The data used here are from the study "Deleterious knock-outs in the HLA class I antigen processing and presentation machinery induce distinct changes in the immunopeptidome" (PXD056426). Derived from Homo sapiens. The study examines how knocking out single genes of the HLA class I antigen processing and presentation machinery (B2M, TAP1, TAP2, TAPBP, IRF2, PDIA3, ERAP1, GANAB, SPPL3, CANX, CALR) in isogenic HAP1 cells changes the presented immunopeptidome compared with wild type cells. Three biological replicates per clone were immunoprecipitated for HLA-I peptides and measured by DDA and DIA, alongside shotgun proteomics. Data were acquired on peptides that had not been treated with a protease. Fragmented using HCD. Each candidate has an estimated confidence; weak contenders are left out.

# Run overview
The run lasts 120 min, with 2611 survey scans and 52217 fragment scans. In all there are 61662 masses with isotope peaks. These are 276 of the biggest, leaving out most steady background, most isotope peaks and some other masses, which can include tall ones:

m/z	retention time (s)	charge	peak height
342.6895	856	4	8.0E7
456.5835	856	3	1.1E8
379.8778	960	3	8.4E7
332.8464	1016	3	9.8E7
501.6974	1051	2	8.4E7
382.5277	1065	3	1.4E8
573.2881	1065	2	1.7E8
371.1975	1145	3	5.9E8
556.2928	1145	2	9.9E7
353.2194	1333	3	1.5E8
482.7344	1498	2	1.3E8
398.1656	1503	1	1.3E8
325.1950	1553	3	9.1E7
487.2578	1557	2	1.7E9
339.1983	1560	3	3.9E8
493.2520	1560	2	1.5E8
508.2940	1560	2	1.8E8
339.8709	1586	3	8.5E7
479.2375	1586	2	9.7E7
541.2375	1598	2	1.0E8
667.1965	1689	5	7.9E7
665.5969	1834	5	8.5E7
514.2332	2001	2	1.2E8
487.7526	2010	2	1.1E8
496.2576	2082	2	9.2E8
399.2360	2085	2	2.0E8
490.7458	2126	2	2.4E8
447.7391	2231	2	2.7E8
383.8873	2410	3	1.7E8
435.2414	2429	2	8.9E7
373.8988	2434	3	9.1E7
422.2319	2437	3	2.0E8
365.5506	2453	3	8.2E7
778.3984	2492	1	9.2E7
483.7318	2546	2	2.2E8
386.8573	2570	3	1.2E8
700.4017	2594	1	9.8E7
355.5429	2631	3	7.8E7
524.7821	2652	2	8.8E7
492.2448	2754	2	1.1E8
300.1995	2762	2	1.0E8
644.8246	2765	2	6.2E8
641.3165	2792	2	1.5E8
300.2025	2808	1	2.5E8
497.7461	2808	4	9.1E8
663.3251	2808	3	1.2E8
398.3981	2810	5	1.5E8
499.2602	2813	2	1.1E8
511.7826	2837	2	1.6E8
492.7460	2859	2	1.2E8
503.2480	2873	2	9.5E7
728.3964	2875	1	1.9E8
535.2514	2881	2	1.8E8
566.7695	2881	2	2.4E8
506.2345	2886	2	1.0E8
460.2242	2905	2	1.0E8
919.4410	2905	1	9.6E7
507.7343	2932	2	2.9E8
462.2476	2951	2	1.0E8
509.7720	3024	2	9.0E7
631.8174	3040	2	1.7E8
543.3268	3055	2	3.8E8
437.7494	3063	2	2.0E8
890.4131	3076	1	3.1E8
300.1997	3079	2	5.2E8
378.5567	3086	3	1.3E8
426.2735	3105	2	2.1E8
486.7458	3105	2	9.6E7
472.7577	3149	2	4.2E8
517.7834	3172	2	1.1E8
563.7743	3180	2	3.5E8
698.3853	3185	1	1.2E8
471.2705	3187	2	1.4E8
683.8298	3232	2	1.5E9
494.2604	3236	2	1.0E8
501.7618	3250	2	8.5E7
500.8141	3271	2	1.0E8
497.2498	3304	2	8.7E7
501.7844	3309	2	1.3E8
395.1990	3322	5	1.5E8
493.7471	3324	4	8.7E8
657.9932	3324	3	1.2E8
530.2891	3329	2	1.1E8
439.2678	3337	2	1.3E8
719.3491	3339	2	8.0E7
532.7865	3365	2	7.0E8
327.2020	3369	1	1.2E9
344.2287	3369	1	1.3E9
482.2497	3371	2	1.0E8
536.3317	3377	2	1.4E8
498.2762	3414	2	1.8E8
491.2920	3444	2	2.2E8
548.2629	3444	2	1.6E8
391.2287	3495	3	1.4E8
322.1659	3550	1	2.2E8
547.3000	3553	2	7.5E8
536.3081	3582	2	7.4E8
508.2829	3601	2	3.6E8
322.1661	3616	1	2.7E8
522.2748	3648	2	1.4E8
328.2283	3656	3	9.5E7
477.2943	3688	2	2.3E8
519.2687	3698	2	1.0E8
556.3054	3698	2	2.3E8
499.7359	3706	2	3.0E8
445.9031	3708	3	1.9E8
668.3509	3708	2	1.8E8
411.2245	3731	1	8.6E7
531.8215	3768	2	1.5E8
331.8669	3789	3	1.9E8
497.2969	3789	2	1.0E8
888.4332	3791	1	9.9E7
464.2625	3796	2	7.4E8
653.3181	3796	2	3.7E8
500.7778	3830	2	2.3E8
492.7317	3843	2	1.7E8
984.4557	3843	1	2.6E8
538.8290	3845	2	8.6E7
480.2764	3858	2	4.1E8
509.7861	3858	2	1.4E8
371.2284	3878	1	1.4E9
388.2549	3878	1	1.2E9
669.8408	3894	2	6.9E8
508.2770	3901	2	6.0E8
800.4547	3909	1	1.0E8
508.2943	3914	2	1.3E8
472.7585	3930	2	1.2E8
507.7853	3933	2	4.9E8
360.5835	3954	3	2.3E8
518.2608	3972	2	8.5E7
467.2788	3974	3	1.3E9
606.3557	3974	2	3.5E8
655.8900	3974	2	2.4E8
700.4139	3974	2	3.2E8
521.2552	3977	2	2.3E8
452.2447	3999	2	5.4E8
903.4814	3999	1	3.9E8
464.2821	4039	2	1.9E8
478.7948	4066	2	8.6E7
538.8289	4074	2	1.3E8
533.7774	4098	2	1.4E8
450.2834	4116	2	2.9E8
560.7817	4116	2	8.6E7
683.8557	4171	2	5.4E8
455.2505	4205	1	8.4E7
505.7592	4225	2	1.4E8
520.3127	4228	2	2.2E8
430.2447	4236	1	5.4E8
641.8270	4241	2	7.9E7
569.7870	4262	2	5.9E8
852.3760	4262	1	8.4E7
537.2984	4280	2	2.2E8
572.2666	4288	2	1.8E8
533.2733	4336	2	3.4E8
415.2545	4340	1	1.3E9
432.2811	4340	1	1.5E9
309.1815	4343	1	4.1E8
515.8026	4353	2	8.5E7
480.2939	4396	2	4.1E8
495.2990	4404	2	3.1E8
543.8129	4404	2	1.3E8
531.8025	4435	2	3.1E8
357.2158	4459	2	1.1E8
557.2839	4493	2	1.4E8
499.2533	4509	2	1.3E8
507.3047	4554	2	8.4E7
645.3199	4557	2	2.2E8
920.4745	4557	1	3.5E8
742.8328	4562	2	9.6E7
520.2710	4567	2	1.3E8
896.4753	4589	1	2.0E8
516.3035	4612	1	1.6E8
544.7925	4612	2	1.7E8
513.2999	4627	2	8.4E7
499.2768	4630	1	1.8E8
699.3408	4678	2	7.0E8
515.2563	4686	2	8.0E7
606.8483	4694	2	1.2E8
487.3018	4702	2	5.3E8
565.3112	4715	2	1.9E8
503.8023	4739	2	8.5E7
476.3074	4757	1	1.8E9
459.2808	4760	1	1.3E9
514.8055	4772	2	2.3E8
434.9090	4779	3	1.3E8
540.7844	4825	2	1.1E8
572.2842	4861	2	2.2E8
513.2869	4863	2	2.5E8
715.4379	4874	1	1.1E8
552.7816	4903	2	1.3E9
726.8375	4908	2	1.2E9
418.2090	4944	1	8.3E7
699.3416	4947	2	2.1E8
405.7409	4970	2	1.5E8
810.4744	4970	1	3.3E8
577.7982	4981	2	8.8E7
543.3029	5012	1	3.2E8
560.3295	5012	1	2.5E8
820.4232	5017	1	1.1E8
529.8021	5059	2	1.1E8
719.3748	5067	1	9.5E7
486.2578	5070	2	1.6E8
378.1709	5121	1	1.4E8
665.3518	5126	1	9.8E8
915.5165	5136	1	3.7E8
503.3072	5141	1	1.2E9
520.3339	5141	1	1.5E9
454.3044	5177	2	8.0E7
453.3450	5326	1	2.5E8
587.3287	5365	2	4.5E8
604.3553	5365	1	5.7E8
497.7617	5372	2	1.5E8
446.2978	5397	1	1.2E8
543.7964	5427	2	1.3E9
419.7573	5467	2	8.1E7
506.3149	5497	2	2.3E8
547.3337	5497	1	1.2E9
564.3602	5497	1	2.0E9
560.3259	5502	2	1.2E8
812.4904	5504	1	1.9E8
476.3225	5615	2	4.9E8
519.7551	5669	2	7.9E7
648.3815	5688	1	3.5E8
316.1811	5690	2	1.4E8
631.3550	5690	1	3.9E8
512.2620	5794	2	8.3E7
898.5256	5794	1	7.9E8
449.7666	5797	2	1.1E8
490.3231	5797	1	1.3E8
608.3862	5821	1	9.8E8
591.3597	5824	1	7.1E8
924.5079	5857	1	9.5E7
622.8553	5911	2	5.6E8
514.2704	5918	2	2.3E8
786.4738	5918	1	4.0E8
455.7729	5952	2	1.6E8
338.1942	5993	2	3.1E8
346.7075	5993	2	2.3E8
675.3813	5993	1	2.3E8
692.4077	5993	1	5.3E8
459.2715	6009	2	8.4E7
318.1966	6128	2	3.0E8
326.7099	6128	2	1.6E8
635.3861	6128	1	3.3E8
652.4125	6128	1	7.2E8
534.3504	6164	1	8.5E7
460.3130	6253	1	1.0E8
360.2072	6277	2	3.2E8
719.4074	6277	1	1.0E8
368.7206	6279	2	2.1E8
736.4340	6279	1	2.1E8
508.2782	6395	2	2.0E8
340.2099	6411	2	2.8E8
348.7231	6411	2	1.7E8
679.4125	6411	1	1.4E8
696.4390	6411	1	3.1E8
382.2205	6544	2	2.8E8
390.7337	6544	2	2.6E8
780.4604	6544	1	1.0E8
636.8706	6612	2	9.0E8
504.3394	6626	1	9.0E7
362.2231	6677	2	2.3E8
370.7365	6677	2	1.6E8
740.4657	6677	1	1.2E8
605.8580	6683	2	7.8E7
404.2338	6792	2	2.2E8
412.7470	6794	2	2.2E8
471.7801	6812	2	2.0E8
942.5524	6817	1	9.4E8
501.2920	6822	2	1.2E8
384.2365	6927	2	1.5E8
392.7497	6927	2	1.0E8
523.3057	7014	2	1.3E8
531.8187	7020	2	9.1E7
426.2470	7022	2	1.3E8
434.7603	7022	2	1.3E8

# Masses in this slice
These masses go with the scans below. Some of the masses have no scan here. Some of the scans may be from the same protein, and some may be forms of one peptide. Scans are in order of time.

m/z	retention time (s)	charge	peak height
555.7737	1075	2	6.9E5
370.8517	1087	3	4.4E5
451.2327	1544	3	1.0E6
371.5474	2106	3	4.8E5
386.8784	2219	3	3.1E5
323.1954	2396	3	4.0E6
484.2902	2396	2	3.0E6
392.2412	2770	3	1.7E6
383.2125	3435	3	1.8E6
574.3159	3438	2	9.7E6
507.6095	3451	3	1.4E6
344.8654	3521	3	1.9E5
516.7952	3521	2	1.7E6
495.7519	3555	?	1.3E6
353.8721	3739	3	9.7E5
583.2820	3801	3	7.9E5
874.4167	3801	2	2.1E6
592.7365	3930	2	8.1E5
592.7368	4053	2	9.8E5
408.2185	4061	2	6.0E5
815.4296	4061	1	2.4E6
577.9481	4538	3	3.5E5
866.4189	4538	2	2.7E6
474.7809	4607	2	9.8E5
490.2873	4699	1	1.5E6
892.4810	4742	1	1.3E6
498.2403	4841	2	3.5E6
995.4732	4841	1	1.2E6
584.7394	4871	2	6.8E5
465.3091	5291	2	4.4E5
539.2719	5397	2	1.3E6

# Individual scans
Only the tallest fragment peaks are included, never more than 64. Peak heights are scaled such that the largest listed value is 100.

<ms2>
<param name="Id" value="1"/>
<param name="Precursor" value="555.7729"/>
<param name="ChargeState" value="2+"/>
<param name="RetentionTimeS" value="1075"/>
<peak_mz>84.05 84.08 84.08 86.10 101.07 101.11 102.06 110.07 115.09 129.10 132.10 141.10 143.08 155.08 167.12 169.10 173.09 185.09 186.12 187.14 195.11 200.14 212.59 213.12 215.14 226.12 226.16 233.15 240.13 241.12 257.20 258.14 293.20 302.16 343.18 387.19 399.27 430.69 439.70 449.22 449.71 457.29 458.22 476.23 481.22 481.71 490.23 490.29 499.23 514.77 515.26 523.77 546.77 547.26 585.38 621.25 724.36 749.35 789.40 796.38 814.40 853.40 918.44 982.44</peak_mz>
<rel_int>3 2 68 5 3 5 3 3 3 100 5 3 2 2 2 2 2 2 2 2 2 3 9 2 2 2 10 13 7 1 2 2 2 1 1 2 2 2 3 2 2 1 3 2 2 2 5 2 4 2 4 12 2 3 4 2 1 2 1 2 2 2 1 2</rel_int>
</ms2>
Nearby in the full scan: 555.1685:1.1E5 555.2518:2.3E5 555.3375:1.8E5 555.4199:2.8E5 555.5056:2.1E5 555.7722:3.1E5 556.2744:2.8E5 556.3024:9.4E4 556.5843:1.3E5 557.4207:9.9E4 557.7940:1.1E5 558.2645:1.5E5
Assignments: 84.05 immonium E-18 | 84.08 immonium K-17 | 86.10 immonium L/I | 101.11 a1 | 102.06 immonium E | 132.10 y1 | 215.14 y2-18 | 233.15 y2 | 240.13 b2-18 | 241.12 b2-17 | 258.14 b2 | 387.19 b3 | 430.69 b7-18(2+) | 439.70 b7(2+) | 481.22 b8-18(2+) | 481.71 b8-17(2+) | 490.23 b8(2+) | 490.29 y4 | 523.77 parent-64(2+) | 546.77 parent-18(2+) | 547.26 parent-17(2+) | 621.25 b5 | 724.36 y6 | 749.35 b6 | 789.40 y7-64 | 814.40 b7-64 | 853.40 y7 | 918.44 y8-64 | 982.44 y8
Top candidate: KEESM(ox)KETL
ID confidence: 0.99
Alternative assignments: -
From: Dehydrogenase/reductase SDR family member 4 (DHRS4, Q9BTZ2) (or a close relative)

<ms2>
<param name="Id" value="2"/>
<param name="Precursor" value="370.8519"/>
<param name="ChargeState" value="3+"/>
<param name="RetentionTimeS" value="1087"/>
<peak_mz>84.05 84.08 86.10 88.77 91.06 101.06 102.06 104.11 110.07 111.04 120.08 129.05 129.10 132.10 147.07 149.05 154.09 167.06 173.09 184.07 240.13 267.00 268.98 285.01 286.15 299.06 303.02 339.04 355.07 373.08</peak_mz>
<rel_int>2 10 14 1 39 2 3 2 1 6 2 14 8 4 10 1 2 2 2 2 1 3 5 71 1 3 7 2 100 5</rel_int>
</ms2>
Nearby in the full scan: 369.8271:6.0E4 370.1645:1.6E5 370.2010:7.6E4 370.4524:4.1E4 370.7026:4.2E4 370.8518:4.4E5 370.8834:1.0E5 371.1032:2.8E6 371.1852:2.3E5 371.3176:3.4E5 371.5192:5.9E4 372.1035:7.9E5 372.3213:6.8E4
Assignments: 84.05 immonium E-18 | 84.08 immonium K-17 | 86.10 immonium L/I | 102.06 immonium E | 132.10 y1 | 240.13 b2-18
Top candidate: KEESM(ox)KETL
ID confidence: 0.60
Alternative assignments: another sequence or form, 0.40
From: Dehydrogenase/reductase SDR family member 4 (DHRS4, Q9BTZ2) (or a close relative), if the peptide is right

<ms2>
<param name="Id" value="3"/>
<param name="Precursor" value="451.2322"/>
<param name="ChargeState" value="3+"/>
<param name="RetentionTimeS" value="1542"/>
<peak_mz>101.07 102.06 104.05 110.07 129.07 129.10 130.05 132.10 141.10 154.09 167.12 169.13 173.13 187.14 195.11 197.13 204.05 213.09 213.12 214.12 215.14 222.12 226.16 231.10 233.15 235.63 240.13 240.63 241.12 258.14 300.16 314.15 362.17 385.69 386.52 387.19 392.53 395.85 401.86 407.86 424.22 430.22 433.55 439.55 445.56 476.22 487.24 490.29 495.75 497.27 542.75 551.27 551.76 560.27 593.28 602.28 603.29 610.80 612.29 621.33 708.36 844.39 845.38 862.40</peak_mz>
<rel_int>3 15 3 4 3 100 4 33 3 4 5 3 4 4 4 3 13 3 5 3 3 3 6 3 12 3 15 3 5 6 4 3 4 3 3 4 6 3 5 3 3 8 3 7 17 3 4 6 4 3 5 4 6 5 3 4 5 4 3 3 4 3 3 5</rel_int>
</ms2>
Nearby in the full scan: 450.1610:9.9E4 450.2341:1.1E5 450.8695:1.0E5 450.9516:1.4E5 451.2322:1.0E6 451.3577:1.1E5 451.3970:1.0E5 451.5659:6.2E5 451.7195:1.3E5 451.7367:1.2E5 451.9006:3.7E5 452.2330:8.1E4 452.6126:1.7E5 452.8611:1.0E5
Against scan 1, this peptide measures about 241.14 Da heavier. The peaks in common include scan 1's b2, y1, y2 and y4. Shifted by that mass, divided by the ion's charge: scan 1's b5 to 862.40 (b7 here), b7(2+) to 560.27 (b9(2+) here), b8(2+) to 610.80 (b10(2+) here).
Assignments: 102.06 immonium E | 104.05 immonium M | 132.10 y1 | 215.14 y2-18 | 233.15 y2 | 240.13 b2-18 | 241.12 b2-17 | 258.14 b2 | 314.15 b5-17(2+) | 387.19 internal-EKE | 445.56 parent-17(3+) | 476.22 internal-ESMK | 487.24 b8-17(2+) | 490.29 y4 | 495.75 b8(2+) | 497.27 b4-18 | 551.27 b9-18(2+) | 551.76 b9-17(2+) | 560.27 b9(2+) | 602.28 b10-17(2+) | 603.29 y10-18(2+) | 610.80 b10(2+) | 612.29 y10(2+) | 621.33 y5 | 708.36 y6 | 844.39 b7-18 | 845.38 b7-17 | 862.40 b7
Top candidate: KEKEESMKETL
ID confidence: 0.99
Alternative assignments: -
From: Dehydrogenase/reductase SDR family member 4 (DHRS4, Q9BTZ2) (or a close relative)

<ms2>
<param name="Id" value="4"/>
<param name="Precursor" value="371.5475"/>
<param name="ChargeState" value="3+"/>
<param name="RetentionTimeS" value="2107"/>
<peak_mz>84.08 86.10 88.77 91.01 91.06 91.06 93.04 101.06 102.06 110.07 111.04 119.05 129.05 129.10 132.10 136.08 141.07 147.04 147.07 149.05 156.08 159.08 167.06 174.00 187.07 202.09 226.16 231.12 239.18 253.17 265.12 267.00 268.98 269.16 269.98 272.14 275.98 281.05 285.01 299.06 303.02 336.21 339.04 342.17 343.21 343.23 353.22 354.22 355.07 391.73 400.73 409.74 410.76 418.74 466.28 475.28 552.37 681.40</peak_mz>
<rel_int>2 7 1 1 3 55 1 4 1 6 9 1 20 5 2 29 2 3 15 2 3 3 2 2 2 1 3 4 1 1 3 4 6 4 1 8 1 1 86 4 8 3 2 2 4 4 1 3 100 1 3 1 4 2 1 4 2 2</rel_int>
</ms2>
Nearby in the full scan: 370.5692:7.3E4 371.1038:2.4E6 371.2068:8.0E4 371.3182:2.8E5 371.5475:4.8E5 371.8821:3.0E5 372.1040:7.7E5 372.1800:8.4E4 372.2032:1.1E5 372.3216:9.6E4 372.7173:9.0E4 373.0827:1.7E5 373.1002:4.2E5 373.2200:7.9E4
Assignments: 84.08 immonium K-17 | 86.10 immonium L/I | 102.06 immonium E | 110.07 immonium H | 132.10 y1 | 136.08 immonium Y | 265.12 a2 | 269.16 y2 | 354.22 y6(2+) | 410.76 y7(2+) | 466.28 y8-18(2+) | 475.28 y8(2+)
Top candidate: YEIRPGKHL
ID confidence: 0.90
Alternative assignments: -
From: Heterogeneous nuclear ribonucleoprotein R (HNRNPR, O43390)

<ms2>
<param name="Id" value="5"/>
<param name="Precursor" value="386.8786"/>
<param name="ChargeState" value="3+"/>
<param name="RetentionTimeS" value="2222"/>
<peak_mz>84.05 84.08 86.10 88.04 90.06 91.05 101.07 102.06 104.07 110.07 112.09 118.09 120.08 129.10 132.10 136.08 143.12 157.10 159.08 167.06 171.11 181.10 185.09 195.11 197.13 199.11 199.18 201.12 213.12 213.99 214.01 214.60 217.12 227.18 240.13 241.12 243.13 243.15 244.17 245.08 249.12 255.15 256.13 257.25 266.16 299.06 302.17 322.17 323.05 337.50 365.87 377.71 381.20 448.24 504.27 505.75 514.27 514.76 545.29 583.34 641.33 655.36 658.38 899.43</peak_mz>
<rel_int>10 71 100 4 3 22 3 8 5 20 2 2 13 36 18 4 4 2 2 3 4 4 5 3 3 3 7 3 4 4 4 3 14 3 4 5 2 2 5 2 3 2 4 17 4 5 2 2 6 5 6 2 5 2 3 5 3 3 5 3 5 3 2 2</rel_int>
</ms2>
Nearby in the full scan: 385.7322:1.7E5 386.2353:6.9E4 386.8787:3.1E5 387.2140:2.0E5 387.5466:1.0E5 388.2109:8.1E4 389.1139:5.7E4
Assignments: 84.05 immonium E-18 | 84.08 immonium K-17 | 86.10 immonium L/I | 88.04 immonium D | 102.06 immonium E | 110.07 immonium H | 120.08 immonium F | 132.10 y1 | 240.13 b2-18 | 241.12 b2-17 | 377.71 y6(2+) | 381.20 parent-17(3+) | 448.24 b7-17(2+) | 504.27 y4 | 505.75 b8-17(2+) | 514.27 b8(2+) | 641.33 y5 | 655.36 b5
Top candidate: KEFLHKEDI
ID confidence: 0.98
Alternative assignments: -
From: Zinc finger protein 16 (ZNF16, P17020)

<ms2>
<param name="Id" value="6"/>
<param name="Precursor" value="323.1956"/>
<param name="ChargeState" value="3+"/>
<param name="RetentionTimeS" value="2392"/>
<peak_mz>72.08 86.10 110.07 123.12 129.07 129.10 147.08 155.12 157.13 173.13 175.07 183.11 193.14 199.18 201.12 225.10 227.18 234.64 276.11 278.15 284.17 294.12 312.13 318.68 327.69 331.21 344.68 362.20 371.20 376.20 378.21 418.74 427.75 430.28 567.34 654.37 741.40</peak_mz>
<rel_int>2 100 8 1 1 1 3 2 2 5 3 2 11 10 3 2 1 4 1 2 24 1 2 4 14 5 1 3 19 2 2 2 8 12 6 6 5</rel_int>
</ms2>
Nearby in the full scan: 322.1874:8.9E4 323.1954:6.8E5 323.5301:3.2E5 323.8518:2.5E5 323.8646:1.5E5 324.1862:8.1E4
Assignments: 72.08 immonium V | 86.10 immonium L/I | 110.07 immonium H | 147.08 internal-SS-28 | 173.13 internal-LS-28 | 175.07 internal-SS | 183.11 internal-LS-18 | 199.18 a2 | 201.12 internal-LS | 225.10 internal-SH | 227.18 b2 | 284.17 y5(2+) | 294.12 internal-SSH-18 | 312.13 internal-SSH | 318.68 y6-18(2+) | 327.69 y6(2+) | 331.21 y3 | 362.20 y7-18(2+) | 371.20 y7(2+) | 418.74 y8-18(2+) | 427.75 y8(2+) | 430.28 y4 | 567.34 y5 | 654.37 y6 | 741.40 y7
Top candidate: LLSSHVRGV
ID confidence: 0.99
Alternative assignments: -
From: Multifunctional methyltransferase subunit TRM112-like protein (TRMT112, Q9UI30)

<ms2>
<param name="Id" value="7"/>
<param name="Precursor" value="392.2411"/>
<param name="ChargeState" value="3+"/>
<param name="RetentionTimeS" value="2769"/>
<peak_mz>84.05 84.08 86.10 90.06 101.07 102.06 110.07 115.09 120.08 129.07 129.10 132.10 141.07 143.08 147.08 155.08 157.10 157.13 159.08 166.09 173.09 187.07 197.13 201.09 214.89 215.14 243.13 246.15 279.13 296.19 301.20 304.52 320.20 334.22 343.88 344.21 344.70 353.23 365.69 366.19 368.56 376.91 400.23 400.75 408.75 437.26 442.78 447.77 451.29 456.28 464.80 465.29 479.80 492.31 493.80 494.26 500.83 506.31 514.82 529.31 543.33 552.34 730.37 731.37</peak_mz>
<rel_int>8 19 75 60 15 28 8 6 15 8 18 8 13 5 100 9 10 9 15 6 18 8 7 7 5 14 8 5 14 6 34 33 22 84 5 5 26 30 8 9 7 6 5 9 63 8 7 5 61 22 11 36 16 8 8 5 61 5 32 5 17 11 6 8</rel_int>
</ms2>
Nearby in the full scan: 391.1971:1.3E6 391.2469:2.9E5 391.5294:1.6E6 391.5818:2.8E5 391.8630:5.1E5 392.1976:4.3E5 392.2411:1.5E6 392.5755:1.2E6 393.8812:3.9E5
Assignments: 84.08 immonium K-17 | 86.10 immonium L/I | 90.06 y1 | 120.08 immonium F | 129.07 y2-18 | 147.08 y2 | 246.15 y3 | 344.70 b5(2+) | 400.23 b3-17 | 408.75 b6(2+) | 456.28 b7-18(2+) | 465.29 b7(2+) | 506.31 b8-17(2+) | 514.82 b8(2+) | 543.33 b9(2+)
Top candidate: RLFRDKIVGA
ID confidence: 0.99
Alternative assignments: -
From: Cytoplasmic dynein 2 heavy chain 1 (DYNC2H1, Q8NCM8)

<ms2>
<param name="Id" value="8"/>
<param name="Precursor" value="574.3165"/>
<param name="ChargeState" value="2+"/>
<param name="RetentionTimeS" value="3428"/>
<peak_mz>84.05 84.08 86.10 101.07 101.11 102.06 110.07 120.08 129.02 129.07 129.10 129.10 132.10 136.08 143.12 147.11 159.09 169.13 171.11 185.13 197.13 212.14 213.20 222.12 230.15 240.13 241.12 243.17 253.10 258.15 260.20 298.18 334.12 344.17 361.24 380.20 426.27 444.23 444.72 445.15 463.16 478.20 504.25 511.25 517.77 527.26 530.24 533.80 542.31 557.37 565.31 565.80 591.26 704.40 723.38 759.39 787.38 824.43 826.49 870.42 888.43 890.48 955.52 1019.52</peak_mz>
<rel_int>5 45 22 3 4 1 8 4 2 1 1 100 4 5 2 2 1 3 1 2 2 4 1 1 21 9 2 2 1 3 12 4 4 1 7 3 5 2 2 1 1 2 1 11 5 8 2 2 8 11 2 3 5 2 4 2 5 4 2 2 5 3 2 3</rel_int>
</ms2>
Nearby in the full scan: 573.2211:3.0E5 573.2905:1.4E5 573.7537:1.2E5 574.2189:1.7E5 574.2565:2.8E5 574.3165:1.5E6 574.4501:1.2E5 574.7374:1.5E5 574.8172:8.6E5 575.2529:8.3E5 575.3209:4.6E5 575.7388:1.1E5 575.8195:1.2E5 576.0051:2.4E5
Assignments: 84.05 immonium E-18 | 84.08 immonium K-17 | 86.10 immonium L/I | 101.11 a1 | 102.06 immonium E | 132.10 y1 | 159.09 immonium W | 230.15 a2 | 240.13 b2-18 | 241.12 b2-17 | 243.17 y2-17 | 258.15 b2 | 260.20 y2 | 298.18 internal-PVT | 344.17 internal-M(ox)PV | 361.24 y3 | 426.27 internal-PVTK | 444.23 b3 | 444.72 b7(2+) | 445.15 internal-EWM(ox)-18 | 463.16 internal-EWM(ox) | 527.26 b4-64 | 530.24 internal-WM(ox)PV | 542.31 parent-64(2+) | 557.37 y5 | 565.31 parent-18(2+) | 565.80 parent-17(2+) | 591.26 b4 | 704.40 y6 | 723.38 b6-64 | 759.39 a6 | 787.38 b6 | 824.43 b7-64 | 826.49 y7-64 | 870.42 b7-18 | 888.43 b7 | 890.48 y7 | 955.52 y8-64 | 1019.52 y8
Top candidate: KEWM(ox)PVTKL
ID confidence: 0.99
Alternative assignments: -
From: Small ribosomal subunit protein uS5 (RPS2, P15880)

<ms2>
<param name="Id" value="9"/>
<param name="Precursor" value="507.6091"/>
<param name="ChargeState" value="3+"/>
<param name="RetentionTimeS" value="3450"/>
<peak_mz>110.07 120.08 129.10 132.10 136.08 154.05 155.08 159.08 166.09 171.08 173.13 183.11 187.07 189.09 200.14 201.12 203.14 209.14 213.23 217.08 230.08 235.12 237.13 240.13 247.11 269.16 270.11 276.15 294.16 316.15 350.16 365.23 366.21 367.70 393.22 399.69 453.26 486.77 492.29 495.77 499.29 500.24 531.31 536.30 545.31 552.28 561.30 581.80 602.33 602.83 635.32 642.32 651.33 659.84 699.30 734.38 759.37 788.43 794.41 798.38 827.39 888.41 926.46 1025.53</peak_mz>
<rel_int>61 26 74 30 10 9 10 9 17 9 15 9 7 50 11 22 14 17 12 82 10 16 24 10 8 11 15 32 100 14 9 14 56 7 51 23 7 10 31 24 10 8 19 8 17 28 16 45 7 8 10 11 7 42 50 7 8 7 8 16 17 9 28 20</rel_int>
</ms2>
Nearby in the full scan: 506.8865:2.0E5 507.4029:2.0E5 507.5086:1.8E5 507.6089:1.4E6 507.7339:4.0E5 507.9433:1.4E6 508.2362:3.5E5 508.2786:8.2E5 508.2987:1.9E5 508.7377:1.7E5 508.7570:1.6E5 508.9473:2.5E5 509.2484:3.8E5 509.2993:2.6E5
Assignments: 110.07 immonium H | 129.10 a2 | 203.14 y2 | 270.11 internal-PGD | 276.15 b3-18 | 294.16 b3 | 365.23 a4 | 393.22 b4 | 486.77 b10-18(2+) | 492.29 b5 | 495.77 b10(2+) | 536.30 b11-18(2+) | 545.31 b11(2+) | 602.33 b12(2+) | 602.83 b12(2+) isotope | 651.33 b13-17(2+) | 659.84 b13(2+)
Top candidate: GVHVVKPGDTVNDIA
ID confidence: 0.99
Alternative assignments: -
From: Immunoglobulin G-binding protein A (spa, P38507, Staphylococcus aureus), a common contaminant
Another precursor seems to contribute: SEVM(ox)GEPHL [z=2] - 132.10 y1 | 217.08 b2 | 269.16 y2 | 316.15 b3 | 366.21 y3 | 552.28 y5 | 798.38 y7

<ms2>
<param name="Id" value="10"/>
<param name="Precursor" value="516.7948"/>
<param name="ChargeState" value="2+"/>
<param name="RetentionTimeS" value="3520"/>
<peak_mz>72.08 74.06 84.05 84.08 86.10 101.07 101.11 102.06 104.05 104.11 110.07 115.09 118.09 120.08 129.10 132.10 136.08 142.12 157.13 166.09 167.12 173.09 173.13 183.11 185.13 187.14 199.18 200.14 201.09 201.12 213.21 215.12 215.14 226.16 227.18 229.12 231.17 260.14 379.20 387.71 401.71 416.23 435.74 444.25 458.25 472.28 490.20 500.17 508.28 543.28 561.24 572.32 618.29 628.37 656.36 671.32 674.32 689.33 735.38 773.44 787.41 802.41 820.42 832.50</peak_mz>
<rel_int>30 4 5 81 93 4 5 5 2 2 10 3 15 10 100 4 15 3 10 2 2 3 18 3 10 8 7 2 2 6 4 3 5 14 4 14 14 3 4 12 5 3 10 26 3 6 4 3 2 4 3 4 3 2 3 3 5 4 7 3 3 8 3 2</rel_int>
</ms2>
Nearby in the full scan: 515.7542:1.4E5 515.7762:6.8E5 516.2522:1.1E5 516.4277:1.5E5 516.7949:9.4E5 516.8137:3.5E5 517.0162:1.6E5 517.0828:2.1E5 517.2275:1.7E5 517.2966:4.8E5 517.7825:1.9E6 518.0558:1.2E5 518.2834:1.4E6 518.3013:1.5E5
Assignments: 72.08 immonium V | 84.08 immonium K-17 | 86.10 immonium L/I | 101.11 a1 | 104.05 immonium M | 118.09 y1 | 231.17 y2 | 260.14 b2 | 401.71 b7(2+) | 458.25 b8(2+) | 490.20 b4 | 508.28 parent-17(2+) | 618.29 b5 | 671.32 b6-18 | 689.33 b6 | 773.44 y7 | 802.41 b7
Top candidate: KMDDKALLV
ID confidence: 0.99
Alternative assignments: -
From: 26S proteasome non-ATPase regulatory subunit 11 (PSMD11, O00231)

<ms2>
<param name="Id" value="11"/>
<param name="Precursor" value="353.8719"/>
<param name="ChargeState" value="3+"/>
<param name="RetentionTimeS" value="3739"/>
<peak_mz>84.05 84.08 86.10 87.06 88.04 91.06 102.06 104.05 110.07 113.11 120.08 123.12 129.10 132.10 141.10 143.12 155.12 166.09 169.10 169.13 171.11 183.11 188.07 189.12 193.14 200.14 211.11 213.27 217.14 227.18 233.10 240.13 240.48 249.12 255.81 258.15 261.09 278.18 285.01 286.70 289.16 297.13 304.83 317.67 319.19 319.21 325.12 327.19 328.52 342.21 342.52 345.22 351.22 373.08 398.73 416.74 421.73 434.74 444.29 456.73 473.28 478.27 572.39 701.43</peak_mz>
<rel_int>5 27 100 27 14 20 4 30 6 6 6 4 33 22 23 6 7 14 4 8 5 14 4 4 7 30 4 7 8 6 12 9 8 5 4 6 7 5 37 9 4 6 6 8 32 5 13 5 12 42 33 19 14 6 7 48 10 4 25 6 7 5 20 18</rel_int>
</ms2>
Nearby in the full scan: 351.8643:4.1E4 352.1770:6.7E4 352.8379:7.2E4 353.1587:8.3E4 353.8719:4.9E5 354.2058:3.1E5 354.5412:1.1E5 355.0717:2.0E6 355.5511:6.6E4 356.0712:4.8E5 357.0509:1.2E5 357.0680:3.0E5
Assignments: 84.05 immonium E-18 | 84.08 immonium K-17 | 86.10 immonium L/I | 87.06 a1 | 102.06 immonium E | 104.05 immonium M | 132.10 y1 | 171.11 y2-18 | 189.12 y2 | 200.14 a2 | 211.11 b2-17 | 233.10 internal-ME-28 | 240.13 internal-EK-18 | 258.15 internal-EK | 261.09 internal-ME | 278.18 y5-17(2+) | 286.70 y5(2+) | 342.21 y6-18(2+) | 345.22 y3 | 351.22 y6(2+) | 416.74 y7(2+) | 444.29 y4 | 473.28 y8(2+) | 572.39 y5 | 701.43 y6
Top candidate: NLMEKVRGL
ID confidence: 0.99
Alternative assignments: -
From: Protein lin-52 homolog (LIN52, Q52LA3)

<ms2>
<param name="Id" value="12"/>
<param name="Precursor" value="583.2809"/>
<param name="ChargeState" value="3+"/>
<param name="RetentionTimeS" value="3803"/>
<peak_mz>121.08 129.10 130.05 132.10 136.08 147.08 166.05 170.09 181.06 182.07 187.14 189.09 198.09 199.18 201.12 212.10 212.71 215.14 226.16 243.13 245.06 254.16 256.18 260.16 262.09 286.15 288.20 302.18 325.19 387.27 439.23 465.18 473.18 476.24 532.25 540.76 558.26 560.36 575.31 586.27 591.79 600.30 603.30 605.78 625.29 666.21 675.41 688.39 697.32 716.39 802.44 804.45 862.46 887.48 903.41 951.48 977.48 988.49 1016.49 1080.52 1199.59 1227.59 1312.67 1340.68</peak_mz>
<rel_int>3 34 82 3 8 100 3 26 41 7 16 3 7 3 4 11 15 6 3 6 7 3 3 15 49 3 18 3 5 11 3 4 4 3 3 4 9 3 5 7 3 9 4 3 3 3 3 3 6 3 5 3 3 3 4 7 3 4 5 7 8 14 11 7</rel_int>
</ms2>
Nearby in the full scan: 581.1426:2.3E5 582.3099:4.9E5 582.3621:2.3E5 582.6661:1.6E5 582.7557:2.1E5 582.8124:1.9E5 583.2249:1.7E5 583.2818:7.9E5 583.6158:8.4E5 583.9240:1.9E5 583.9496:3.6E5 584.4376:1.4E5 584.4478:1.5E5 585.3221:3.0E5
Assignments: 130.05 y1-17 | 147.08 y1 | 198.09 b2-64 | 212.10 internal-PN | 243.13 y2-17 | 245.06 b2-17 | 260.16 y2 | 262.09 b2 | 325.19 internal-PNL | 439.23 internal-PNLN | 473.18 b4 | 586.27 b5 | 625.29 internal-PNLNAD | 862.46 y7 | 977.48 y8
Top candidate: NM(ox)PNLNADQRNGFIQ
ID confidence: 0.99
Alternative assignments: -
From: Immunoglobulin G-binding protein A (spa, P38507, Staphylococcus aureus), a common contaminant

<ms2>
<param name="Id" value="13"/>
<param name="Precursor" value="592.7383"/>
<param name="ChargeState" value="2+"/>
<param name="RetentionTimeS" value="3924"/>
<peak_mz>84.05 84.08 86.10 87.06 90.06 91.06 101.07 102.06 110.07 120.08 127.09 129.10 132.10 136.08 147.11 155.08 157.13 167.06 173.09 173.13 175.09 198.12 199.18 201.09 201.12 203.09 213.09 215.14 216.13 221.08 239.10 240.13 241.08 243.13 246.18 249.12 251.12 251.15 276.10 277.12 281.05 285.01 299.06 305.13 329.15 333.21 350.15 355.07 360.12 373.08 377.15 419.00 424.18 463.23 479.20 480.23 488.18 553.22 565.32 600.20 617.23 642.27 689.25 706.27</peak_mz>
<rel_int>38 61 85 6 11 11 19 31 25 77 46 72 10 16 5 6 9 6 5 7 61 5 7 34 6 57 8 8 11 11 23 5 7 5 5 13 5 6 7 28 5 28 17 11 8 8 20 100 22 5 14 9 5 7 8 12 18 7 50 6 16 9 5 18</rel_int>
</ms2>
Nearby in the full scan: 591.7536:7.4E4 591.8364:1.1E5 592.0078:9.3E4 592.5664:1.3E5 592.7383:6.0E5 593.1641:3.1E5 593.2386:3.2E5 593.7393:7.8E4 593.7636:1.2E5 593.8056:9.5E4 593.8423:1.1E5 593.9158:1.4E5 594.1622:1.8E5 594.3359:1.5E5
Assignments: 84.05 immonium E-18 | 90.06 y1 | 101.07 immonium Q | 102.06 immonium E | 120.08 immonium F | 175.09 a2 | 201.09 y2-18 | 203.09 b2 | 329.15 y3-18 | 350.15 b3 | 360.12 internal-PDM(ox) | 479.20 b4 | 488.18 internal-PDM(ox)Q | 617.23 internal-PDM(ox)QE | 642.27 y6-64 | 689.25 y6-17 | 706.27 y6
Top candidate: AMFEPDM(ox)QEA
ID confidence: 0.90
Alternative assignments: -
From: APC membrane recruitment protein 1 (AMER1, Q5JTC6)

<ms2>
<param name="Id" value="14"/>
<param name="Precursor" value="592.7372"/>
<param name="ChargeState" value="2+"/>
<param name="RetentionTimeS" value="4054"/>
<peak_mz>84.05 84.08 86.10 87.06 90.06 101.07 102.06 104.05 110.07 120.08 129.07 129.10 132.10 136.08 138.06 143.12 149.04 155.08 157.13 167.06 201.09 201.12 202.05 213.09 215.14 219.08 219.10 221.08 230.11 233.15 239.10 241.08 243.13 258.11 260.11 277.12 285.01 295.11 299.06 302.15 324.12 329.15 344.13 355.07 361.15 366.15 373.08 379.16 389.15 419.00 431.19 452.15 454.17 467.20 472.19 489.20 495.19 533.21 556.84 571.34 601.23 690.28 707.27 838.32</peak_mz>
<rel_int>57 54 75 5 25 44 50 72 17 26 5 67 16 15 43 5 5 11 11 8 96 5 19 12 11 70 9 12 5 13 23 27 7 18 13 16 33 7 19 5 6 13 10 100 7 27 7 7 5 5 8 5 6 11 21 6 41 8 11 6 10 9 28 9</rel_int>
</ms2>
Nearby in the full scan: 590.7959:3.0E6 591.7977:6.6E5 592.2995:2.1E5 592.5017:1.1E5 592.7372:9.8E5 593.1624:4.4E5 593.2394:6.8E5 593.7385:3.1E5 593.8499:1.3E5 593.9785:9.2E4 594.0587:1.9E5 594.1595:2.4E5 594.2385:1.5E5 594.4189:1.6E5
Assignments: 84.05 immonium E-18 | 90.06 y1 | 101.07 immonium Q | 102.06 immonium E | 104.05 immonium M | 120.08 immonium F | 155.08 b2-64 | 201.09 y2-18 | 219.08 b2 | 219.10 y2 | 302.15 b3-64 | 329.15 y3-18 | 344.13 internal-PDM | 366.15 b3 | 389.15 internal-MQE | 431.19 b4-64 | 467.20 a4 | 472.19 internal-PDMQ | 489.20 internal-FEPD | 495.19 b4 | 601.23 internal-PDMQE | 690.28 y6 | 707.27 b6 | 838.32 b7
Top candidate: AM(ox)FEPDMQEA
ID confidence: 0.99
Alternative assignments: -
From: APC membrane recruitment protein 1 (AMER1, Q5JTC6)

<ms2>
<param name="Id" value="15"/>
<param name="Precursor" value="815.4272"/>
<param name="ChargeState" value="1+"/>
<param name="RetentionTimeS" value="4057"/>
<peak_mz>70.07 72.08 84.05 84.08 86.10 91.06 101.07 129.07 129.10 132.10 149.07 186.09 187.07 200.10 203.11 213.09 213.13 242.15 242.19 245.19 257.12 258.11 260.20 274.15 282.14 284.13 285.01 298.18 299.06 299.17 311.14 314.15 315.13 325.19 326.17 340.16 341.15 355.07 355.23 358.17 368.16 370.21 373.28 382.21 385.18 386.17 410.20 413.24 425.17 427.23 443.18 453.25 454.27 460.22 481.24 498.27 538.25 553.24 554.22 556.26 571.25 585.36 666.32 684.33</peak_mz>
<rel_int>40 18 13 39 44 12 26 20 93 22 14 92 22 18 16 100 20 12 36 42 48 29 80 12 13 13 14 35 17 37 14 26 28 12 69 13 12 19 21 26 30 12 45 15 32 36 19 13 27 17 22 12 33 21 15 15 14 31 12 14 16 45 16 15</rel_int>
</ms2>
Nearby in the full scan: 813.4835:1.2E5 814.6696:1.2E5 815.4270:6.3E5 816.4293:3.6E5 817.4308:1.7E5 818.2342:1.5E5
Assignments: 84.05 immonium E-18 | 86.10 immonium L/I | 101.07 immonium Q | 132.10 y1 | 186.09 internal-GAG | 187.07 b2 | 200.10 internal-AGA | 245.19 y2 | 257.12 internal-AGQ | 258.11 b3 | 299.17 internal-GQL | 314.15 internal-GAGQ | 315.13 b4 | 355.23 y3-18 | 358.17 a5 | 368.16 b5-18 | 370.21 internal-AGQL | 386.17 b5 | 413.24 y4-17 | 553.24 b7-18 | 554.22 b7-17 | 571.25 b7 | 666.32 b8-18 | 684.33 b8
Top candidate: GEAGAGQLL
ID confidence: 0.99
Alternative assignments: -
From: WD repeat domain phosphoinositide-interacting protein 2 (WIPI2, Q9Y4P8)

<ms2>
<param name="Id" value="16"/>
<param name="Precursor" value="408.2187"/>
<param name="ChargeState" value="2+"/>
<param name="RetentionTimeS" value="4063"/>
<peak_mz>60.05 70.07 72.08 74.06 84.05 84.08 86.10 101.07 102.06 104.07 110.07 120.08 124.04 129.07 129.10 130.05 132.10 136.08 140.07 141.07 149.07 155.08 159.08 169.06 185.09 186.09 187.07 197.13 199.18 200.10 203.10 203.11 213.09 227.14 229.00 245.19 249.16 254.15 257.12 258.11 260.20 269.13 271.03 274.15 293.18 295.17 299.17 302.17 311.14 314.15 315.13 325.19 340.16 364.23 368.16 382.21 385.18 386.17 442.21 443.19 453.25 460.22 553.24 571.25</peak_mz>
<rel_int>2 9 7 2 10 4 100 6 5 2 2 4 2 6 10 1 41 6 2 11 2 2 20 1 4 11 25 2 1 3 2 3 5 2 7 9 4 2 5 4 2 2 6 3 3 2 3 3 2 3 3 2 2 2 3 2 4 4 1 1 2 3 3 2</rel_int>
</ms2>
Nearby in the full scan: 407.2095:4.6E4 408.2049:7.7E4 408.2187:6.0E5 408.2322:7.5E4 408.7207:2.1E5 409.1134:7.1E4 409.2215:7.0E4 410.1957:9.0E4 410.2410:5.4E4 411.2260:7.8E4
The same neutral mass as scan 15, at another charge and at about the same time. Shared peaks include that scan's b2, b3, b4, b5, b7, y1 and y2.
Assignments: 84.05 immonium E-18 | 86.10 immonium L/I | 101.07 immonium Q | 102.06 immonium E | 129.07 internal-AG | 132.10 y1 | 159.08 a2 | 169.06 b2-18 | 186.09 internal-GQ | 187.07 b2 | 200.10 internal-AGA | 245.19 y2 | 257.12 internal-AGQ | 258.11 b3 | 299.17 internal-GQL | 314.15 internal-GAGQ | 315.13 b4 | 368.16 b5-18 | 386.17 b5 | 443.19 b6 | 553.24 b7-18 | 571.25 b7
Top candidate: GEAGAGQLL
ID confidence: 0.98
Alternative assignments: -
From: WD repeat domain phosphoinositide-interacting protein 2 (WIPI2, Q9Y4P8)

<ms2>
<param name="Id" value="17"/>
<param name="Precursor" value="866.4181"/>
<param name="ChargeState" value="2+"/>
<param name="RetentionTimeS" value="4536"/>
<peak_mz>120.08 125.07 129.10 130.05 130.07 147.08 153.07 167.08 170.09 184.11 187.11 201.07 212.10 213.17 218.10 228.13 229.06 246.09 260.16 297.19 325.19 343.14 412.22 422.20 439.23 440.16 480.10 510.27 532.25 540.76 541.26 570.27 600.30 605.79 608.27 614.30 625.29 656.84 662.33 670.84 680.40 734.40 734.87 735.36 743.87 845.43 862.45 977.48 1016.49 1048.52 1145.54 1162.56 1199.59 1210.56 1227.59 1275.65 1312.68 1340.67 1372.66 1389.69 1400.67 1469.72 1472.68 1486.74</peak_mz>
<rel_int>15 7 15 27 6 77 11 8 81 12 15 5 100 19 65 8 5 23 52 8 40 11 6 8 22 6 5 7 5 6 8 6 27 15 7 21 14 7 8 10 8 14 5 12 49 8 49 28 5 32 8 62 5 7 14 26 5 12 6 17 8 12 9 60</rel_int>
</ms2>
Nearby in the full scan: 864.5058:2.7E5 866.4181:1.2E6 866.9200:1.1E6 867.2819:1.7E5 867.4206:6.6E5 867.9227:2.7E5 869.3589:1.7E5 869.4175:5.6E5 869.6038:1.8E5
Against scan 12, this peptide measures about 16.00 Da lighter. Shared peaks include that scan's y1, y2, y7 and y8. Shifted by that mass: that scan's b2 to 246.09, b5 to 570.27.
Assignments: 120.08 immonium F | 130.05 y1-17 | 147.08 y1 | 184.11 internal-PN-28 | 212.10 internal-PN | 218.10 a2 | 228.13 internal-NL | 229.06 b2-17 | 246.09 b2 | 260.16 y2 | 325.19 internal-PNL | 343.14 b3 | 439.23 internal-PNLN | 440.16 b4-17 | 510.27 internal-PNLNA | 570.27 b5 | 625.29 internal-PNLNAD | 734.40 y6 | 734.87 y13-18(2+) | 735.36 y13-17(2+) | 743.87 y13(2+) | 845.43 y7-17 | 862.45 y7 | 977.48 y8 | 1048.52 y9 | 1145.54 y10-17 | 1162.56 y10 | 1275.65 y11 | 1372.66 y12-17 | 1389.69 y12 | 1469.72 y13-17 | 1472.68 b13 | 1486.74 y13
Top candidate: NMPNLNADQRNGFIQ
ID confidence: 0.99
Alternative assignments: -
From: Immunoglobulin G-binding protein A (spa, P38507, Staphylococcus aureus), a common contaminant

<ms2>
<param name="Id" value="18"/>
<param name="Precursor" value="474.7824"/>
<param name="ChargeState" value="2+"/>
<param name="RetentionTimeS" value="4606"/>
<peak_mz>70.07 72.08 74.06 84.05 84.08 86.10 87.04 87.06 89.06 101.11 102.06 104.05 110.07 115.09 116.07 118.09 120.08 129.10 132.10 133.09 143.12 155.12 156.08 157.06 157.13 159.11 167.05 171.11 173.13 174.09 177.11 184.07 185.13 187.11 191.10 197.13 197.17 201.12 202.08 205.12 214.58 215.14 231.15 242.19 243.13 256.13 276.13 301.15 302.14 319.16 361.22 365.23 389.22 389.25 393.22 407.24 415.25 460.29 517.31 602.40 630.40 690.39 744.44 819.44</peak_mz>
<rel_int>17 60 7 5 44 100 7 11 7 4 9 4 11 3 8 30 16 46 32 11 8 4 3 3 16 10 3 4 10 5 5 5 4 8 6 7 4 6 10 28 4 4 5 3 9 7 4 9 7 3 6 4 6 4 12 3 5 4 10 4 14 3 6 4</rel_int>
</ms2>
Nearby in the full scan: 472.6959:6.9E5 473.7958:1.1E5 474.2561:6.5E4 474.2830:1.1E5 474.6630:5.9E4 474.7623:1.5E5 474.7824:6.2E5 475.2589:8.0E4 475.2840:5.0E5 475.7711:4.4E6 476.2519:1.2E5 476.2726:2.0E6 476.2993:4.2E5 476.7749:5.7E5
Assignments: 72.08 immonium V | 84.08 immonium K-17 | 86.10 immonium L/I | 87.06 immonium N | 101.11 a1 | 118.09 y1 | 120.08 immonium F | 143.12 internal-GI-28 | 171.11 internal-GI | 174.09 internal-NS-28 | 184.07 internal-NS-18 | 187.11 y2-18 | 202.08 internal-NS | 205.12 y2 | 242.19 b2 | 276.13 internal-FAG | 301.15 y3-18 | 302.14 y3-17 | 319.16 y3 | 389.22 internal-LFAG | 389.25 b3 | 407.24 b8-18(2+) | 460.29 b4 | 517.31 b5 | 602.40 a6 | 630.40 b6 | 744.44 b7
Top candidate: KLFAGINSV
ID confidence: 0.99
Alternative assignments: -
From: Cytoplasmic dynein 2 heavy chain 1 (DYNC2H1, Q8NCM8)

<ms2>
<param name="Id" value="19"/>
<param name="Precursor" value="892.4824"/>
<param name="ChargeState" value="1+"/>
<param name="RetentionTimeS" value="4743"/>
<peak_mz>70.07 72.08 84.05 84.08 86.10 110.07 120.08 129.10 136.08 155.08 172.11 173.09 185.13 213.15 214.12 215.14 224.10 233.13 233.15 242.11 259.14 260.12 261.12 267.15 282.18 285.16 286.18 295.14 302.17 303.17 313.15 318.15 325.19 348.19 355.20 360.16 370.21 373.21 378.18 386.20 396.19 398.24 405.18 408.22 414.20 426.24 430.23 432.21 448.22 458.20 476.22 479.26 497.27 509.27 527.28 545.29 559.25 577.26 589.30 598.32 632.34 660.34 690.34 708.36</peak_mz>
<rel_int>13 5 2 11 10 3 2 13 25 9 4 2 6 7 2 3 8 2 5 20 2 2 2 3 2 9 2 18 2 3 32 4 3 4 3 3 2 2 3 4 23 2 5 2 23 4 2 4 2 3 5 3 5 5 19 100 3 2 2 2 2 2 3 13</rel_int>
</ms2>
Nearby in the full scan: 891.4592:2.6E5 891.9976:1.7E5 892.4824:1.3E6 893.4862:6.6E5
Assignments: 70.07 immonium P | 86.10 immonium L/I | 136.08 immonium Y | 155.08 internal-PG | 173.09 internal-AT | 185.13 b2 | 215.14 y2-18 | 224.10 internal-PGS-18 | 233.13 internal-YP-28 | 233.15 y2 | 242.11 internal-PGS | 260.12 internal-SAT | 261.12 internal-YP | 286.18 y3-18 | 313.15 internal-PGSA | 318.15 internal-YPG | 348.19 b3 | 373.21 y4-18 | 405.18 internal-YPGS | 414.20 internal-PGSAT | 430.23 y5-18 | 527.28 y6-18 | 545.29 y6 | 589.30 b6 | 632.34 a7 | 660.34 b7 | 690.34 y7-18 | 708.36 y7
Top candidate: LAYPGSATI
ID confidence: 0.99
Alternative assignments: -
From: WD repeat domain phosphoinositide-interacting protein 2 (WIPI2, Q9Y4P8)

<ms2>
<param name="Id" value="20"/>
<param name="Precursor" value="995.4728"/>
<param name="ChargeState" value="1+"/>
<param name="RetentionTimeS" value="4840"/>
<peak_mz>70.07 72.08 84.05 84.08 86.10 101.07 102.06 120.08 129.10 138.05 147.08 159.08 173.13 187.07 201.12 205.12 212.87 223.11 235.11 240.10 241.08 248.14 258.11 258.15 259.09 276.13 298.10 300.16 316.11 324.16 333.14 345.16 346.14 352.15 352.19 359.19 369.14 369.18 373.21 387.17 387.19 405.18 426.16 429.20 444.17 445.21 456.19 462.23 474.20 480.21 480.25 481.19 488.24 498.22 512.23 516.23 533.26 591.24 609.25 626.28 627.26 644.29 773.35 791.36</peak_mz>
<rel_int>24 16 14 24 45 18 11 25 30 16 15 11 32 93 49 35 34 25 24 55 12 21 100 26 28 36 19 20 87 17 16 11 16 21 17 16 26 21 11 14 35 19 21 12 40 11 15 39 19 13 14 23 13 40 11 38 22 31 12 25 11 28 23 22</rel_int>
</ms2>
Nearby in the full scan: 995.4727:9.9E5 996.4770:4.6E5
Assignments: 72.08 immonium V | 84.05 immonium E-18 | 86.10 immonium L/I | 101.07 immonium Q | 102.06 immonium E | 120.08 immonium F | 173.13 a2 | 201.12 b2 | 205.12 y2 | 258.15 b3 | 298.10 internal-GEE-18 | 300.16 internal-LGE | 316.11 internal-GEE | 352.19 y3 | 359.19 a4 | 369.18 b4-18 | 387.17 internal-EQF-18 | 387.19 b4 | 405.18 internal-EQF | 429.20 internal-LGEE | 444.17 internal-GEEQ | 462.23 y4-18 | 480.25 y4 | 488.24 a5 | 498.22 b5-18 | 516.23 b5 | 626.28 b6-18 | 627.26 b6-17 | 644.29 b6 | 773.35 b7-18 | 791.36 b7
Top candidate: SLGEEQFSV
ID confidence: 0.99
Alternative assignments: -
From: N-acetyltransferase ESCO2 (ESCO2, Q56NI9)

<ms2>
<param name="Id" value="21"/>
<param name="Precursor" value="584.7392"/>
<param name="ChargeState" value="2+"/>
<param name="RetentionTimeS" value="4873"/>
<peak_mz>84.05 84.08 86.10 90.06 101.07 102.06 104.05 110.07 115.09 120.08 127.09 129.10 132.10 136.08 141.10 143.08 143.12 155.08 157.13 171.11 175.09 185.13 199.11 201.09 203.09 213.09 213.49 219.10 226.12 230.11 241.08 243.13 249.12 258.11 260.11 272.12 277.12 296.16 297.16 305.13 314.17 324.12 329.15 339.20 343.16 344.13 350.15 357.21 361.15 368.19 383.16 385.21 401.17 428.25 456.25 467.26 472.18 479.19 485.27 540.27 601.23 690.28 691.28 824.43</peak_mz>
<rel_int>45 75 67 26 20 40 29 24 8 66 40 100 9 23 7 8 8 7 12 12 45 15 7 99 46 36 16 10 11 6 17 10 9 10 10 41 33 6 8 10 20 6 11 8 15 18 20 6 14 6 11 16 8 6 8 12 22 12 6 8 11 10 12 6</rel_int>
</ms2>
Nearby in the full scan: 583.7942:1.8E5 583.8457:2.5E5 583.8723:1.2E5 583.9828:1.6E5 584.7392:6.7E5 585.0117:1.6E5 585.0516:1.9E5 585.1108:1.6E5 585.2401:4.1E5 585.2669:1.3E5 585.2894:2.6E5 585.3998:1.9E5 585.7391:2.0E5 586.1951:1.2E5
Compared with scan 14, this peptide measures about 16.00 Da lighter. Recurring here: scan 14's y1, y2 and y6. Moved by the same mass: scan 14's b2 to 203.09, b3 to 350.15, b4 to 479.19, b6 to 691.28.
Assignments: 84.05 immonium E-18 | 90.06 y1 | 101.07 immonium Q | 102.06 immonium E | 104.05 immonium M | 120.08 immonium F | 175.09 a2 | 201.09 y2-18 | 203.09 b2 | 219.10 y2 | 329.15 y3-18 | 344.13 internal-PDM | 350.15 b3 | 472.18 internal-PDMQ | 479.19 b4 | 601.23 internal-PDMQE | 690.28 y6 | 691.28 b6
Top candidate: AMFEPDMQEA
ID confidence: 0.99
Alternative assignments: -
From: APC membrane recruitment protein 1 (AMER1, Q5JTC6)

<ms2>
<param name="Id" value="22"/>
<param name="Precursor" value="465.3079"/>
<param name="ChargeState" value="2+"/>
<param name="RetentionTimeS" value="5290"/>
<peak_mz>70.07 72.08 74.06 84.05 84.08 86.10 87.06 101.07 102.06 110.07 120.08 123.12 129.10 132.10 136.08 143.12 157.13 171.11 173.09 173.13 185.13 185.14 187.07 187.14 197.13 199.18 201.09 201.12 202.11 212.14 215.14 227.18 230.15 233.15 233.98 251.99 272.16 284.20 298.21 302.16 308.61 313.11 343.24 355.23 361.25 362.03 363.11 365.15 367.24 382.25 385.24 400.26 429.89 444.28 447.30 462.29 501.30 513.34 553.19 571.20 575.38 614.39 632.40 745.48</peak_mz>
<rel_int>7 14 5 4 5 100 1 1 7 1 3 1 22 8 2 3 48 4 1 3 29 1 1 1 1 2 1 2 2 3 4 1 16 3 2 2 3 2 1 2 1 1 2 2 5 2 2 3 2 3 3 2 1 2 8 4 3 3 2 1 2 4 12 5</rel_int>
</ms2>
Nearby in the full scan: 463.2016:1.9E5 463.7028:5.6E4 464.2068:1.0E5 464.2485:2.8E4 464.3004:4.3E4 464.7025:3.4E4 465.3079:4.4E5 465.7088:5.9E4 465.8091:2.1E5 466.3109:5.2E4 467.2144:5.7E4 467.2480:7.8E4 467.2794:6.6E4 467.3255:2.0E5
Assignments: 74.06 immonium T | 84.08 immonium K-17 | 86.10 immonium L/I | 132.10 y1 | 143.12 internal-LG-28 | 157.13 a2 | 171.11 internal-LG | 185.13 b2 | 199.18 internal-LL-28 | 212.14 internal-TK-18 | 215.14 y2-18 | 227.18 internal-LL | 230.15 internal-TK | 233.15 y2 | 272.16 internal-GLT | 284.20 internal-LLG | 298.21 b3 | 343.24 y3-18 | 355.23 b4 | 361.25 y3 | 385.24 internal-LGLT | 400.26 internal-GLTK | 444.28 y4-18 | 462.29 y4 | 575.38 y5 | 614.39 y6-18 | 632.40 y6 | 745.48 y7
Top candidate: ALLGLTKTL
ID confidence: 0.99
Alternative assignments: -
From: Dehydrogenase/reductase SDR family member 4 (DHRS4, Q9BTZ2)

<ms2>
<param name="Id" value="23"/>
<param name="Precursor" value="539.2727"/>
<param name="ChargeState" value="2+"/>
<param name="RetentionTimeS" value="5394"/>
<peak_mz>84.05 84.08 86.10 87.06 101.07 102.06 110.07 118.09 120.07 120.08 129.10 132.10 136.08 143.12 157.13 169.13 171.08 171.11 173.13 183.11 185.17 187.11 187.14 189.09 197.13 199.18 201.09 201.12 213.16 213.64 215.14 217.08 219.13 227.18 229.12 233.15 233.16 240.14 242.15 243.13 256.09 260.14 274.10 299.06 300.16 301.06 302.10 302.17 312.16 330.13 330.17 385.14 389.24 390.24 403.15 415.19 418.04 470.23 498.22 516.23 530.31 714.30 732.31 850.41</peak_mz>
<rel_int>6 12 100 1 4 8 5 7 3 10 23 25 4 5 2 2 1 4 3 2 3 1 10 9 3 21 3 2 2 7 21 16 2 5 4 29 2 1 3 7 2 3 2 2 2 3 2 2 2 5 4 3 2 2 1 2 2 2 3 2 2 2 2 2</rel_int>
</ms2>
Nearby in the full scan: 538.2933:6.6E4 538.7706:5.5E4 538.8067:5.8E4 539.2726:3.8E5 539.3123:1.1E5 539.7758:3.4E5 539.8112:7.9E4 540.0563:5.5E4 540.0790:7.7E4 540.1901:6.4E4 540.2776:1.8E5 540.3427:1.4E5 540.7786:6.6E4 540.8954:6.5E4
Assignments: 84.05 immonium E-18 | 86.10 immonium L/I | 102.06 immonium E | 132.10 y1 | 189.09 a2 | 215.14 y2-18 | 217.08 b2 | 233.15 y2 | 243.13 internal-EL | 256.09 internal-GDT-18 | 274.10 internal-GDT | 300.16 internal-LEG | 302.10 internal-EGD | 302.17 a3 | 312.16 b3-18 | 330.17 b3 | 403.15 internal-EGDT | 415.19 internal-LEGD | 498.22 b5-18 | 516.23 b5 | 714.30 b7-18 | 732.31 b7
Top candidate: SELEGDTITL
ID confidence: 0.99
Alternative assignments: -
From: Serine/threonine-protein kinase MARK2 (MARK2, Q7KZI7)

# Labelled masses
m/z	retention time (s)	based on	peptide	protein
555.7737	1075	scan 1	KEESM(ox)KETL	DHRS4 (or a close relative)
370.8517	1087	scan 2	KEESM(ox)KETL (uncertain)	DHRS4 (or a close relative), if the peptide is right
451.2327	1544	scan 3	KEKEESMKETL	DHRS4 (or a close relative)
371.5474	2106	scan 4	YEIRPGKHL	HNRNPR
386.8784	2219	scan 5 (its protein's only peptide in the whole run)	KEFLHKEDI	ZNF16 (rests on one peptide)
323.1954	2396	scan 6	LLSSHVRGV	TRMT112
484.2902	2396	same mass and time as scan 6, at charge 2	LLSSHVRGV	TRMT112
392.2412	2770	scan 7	RLFRDKIVGA	DYNC2H1
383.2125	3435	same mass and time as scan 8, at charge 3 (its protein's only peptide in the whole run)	KEWM(ox)PVTKL	RPS2 (rests on one peptide)
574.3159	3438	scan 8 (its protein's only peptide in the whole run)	KEWM(ox)PVTKL	RPS2 (rests on one peptide)
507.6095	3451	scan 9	GVHVVKPGDTVNDIA	spa of Staphylococcus aureus, a contaminant
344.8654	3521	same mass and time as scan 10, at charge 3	KMDDKALLV	PSMD11
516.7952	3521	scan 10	KMDDKALLV	PSMD11
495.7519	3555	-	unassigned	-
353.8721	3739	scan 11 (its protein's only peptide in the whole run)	NLMEKVRGL	LIN52 (rests on one peptide)
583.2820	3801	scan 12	NM(ox)PNLNADQRNGFIQ	spa of Staphylococcus aureus, a contaminant
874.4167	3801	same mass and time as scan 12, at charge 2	NM(ox)PNLNADQRNGFIQ	spa of Staphylococcus aureus, a contaminant
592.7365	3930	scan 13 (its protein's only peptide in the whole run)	AMFEPDM(ox)QEA	AMER1 (rests on one peptide)
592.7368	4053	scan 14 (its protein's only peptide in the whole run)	AM(ox)FEPDMQEA	AMER1 (rests on one peptide)
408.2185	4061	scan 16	GEAGAGQLL	WIPI2
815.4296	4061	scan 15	GEAGAGQLL	WIPI2
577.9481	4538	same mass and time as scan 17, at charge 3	NMPNLNADQRNGFIQ	spa of Staphylococcus aureus, a contaminant
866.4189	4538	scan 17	NMPNLNADQRNGFIQ	spa of Staphylococcus aureus, a contaminant
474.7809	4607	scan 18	KLFAGINSV	DYNC2H1
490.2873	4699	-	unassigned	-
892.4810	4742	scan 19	LAYPGSATI	WIPI2
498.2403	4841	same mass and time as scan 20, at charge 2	SLGEEQFSV	ESCO2
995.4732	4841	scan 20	SLGEEQFSV	ESCO2
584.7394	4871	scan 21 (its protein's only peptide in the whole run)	AMFEPDMQEA	AMER1 (rests on one peptide)
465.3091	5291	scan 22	ALLGLTKTL	DHRS4
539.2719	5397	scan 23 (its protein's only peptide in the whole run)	SELEGDTITL	MARK2 (rests on one peptide)

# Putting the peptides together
- Scans 1, 3 and 22: 3 peptides of Dehydrogenase/reductase SDR family member 4 (DHRS4, Q9BTZ2). These scans cover residues 188-196 and 227-237 of its 278 residues. 2 of the peptides could also come from a close relative. Scan 2 may belong here too.
- Scans 7 and 18: 2 peptides of Cytoplasmic dynein 2 heavy chain 1 (DYNC2H1, Q8NCM8). These scans cover residues 1456-1464 and 2533-2542 of its 4307 residues.
- Scans 9, 12 and 17: 2 peptides of Immunoglobulin G-binding protein A (spa, P38507, Staphylococcus aureus), a common contaminant. These scans cover residues 52-66 and 413-427 of its 508 residues.
- Scans 15, 16 and 19: 2 peptides of WD repeat domain phosphoinositide-interacting protein 2 (WIPI2, Q9Y4P8). These scans cover residues 8-16 and 173-181 of its 454 residues.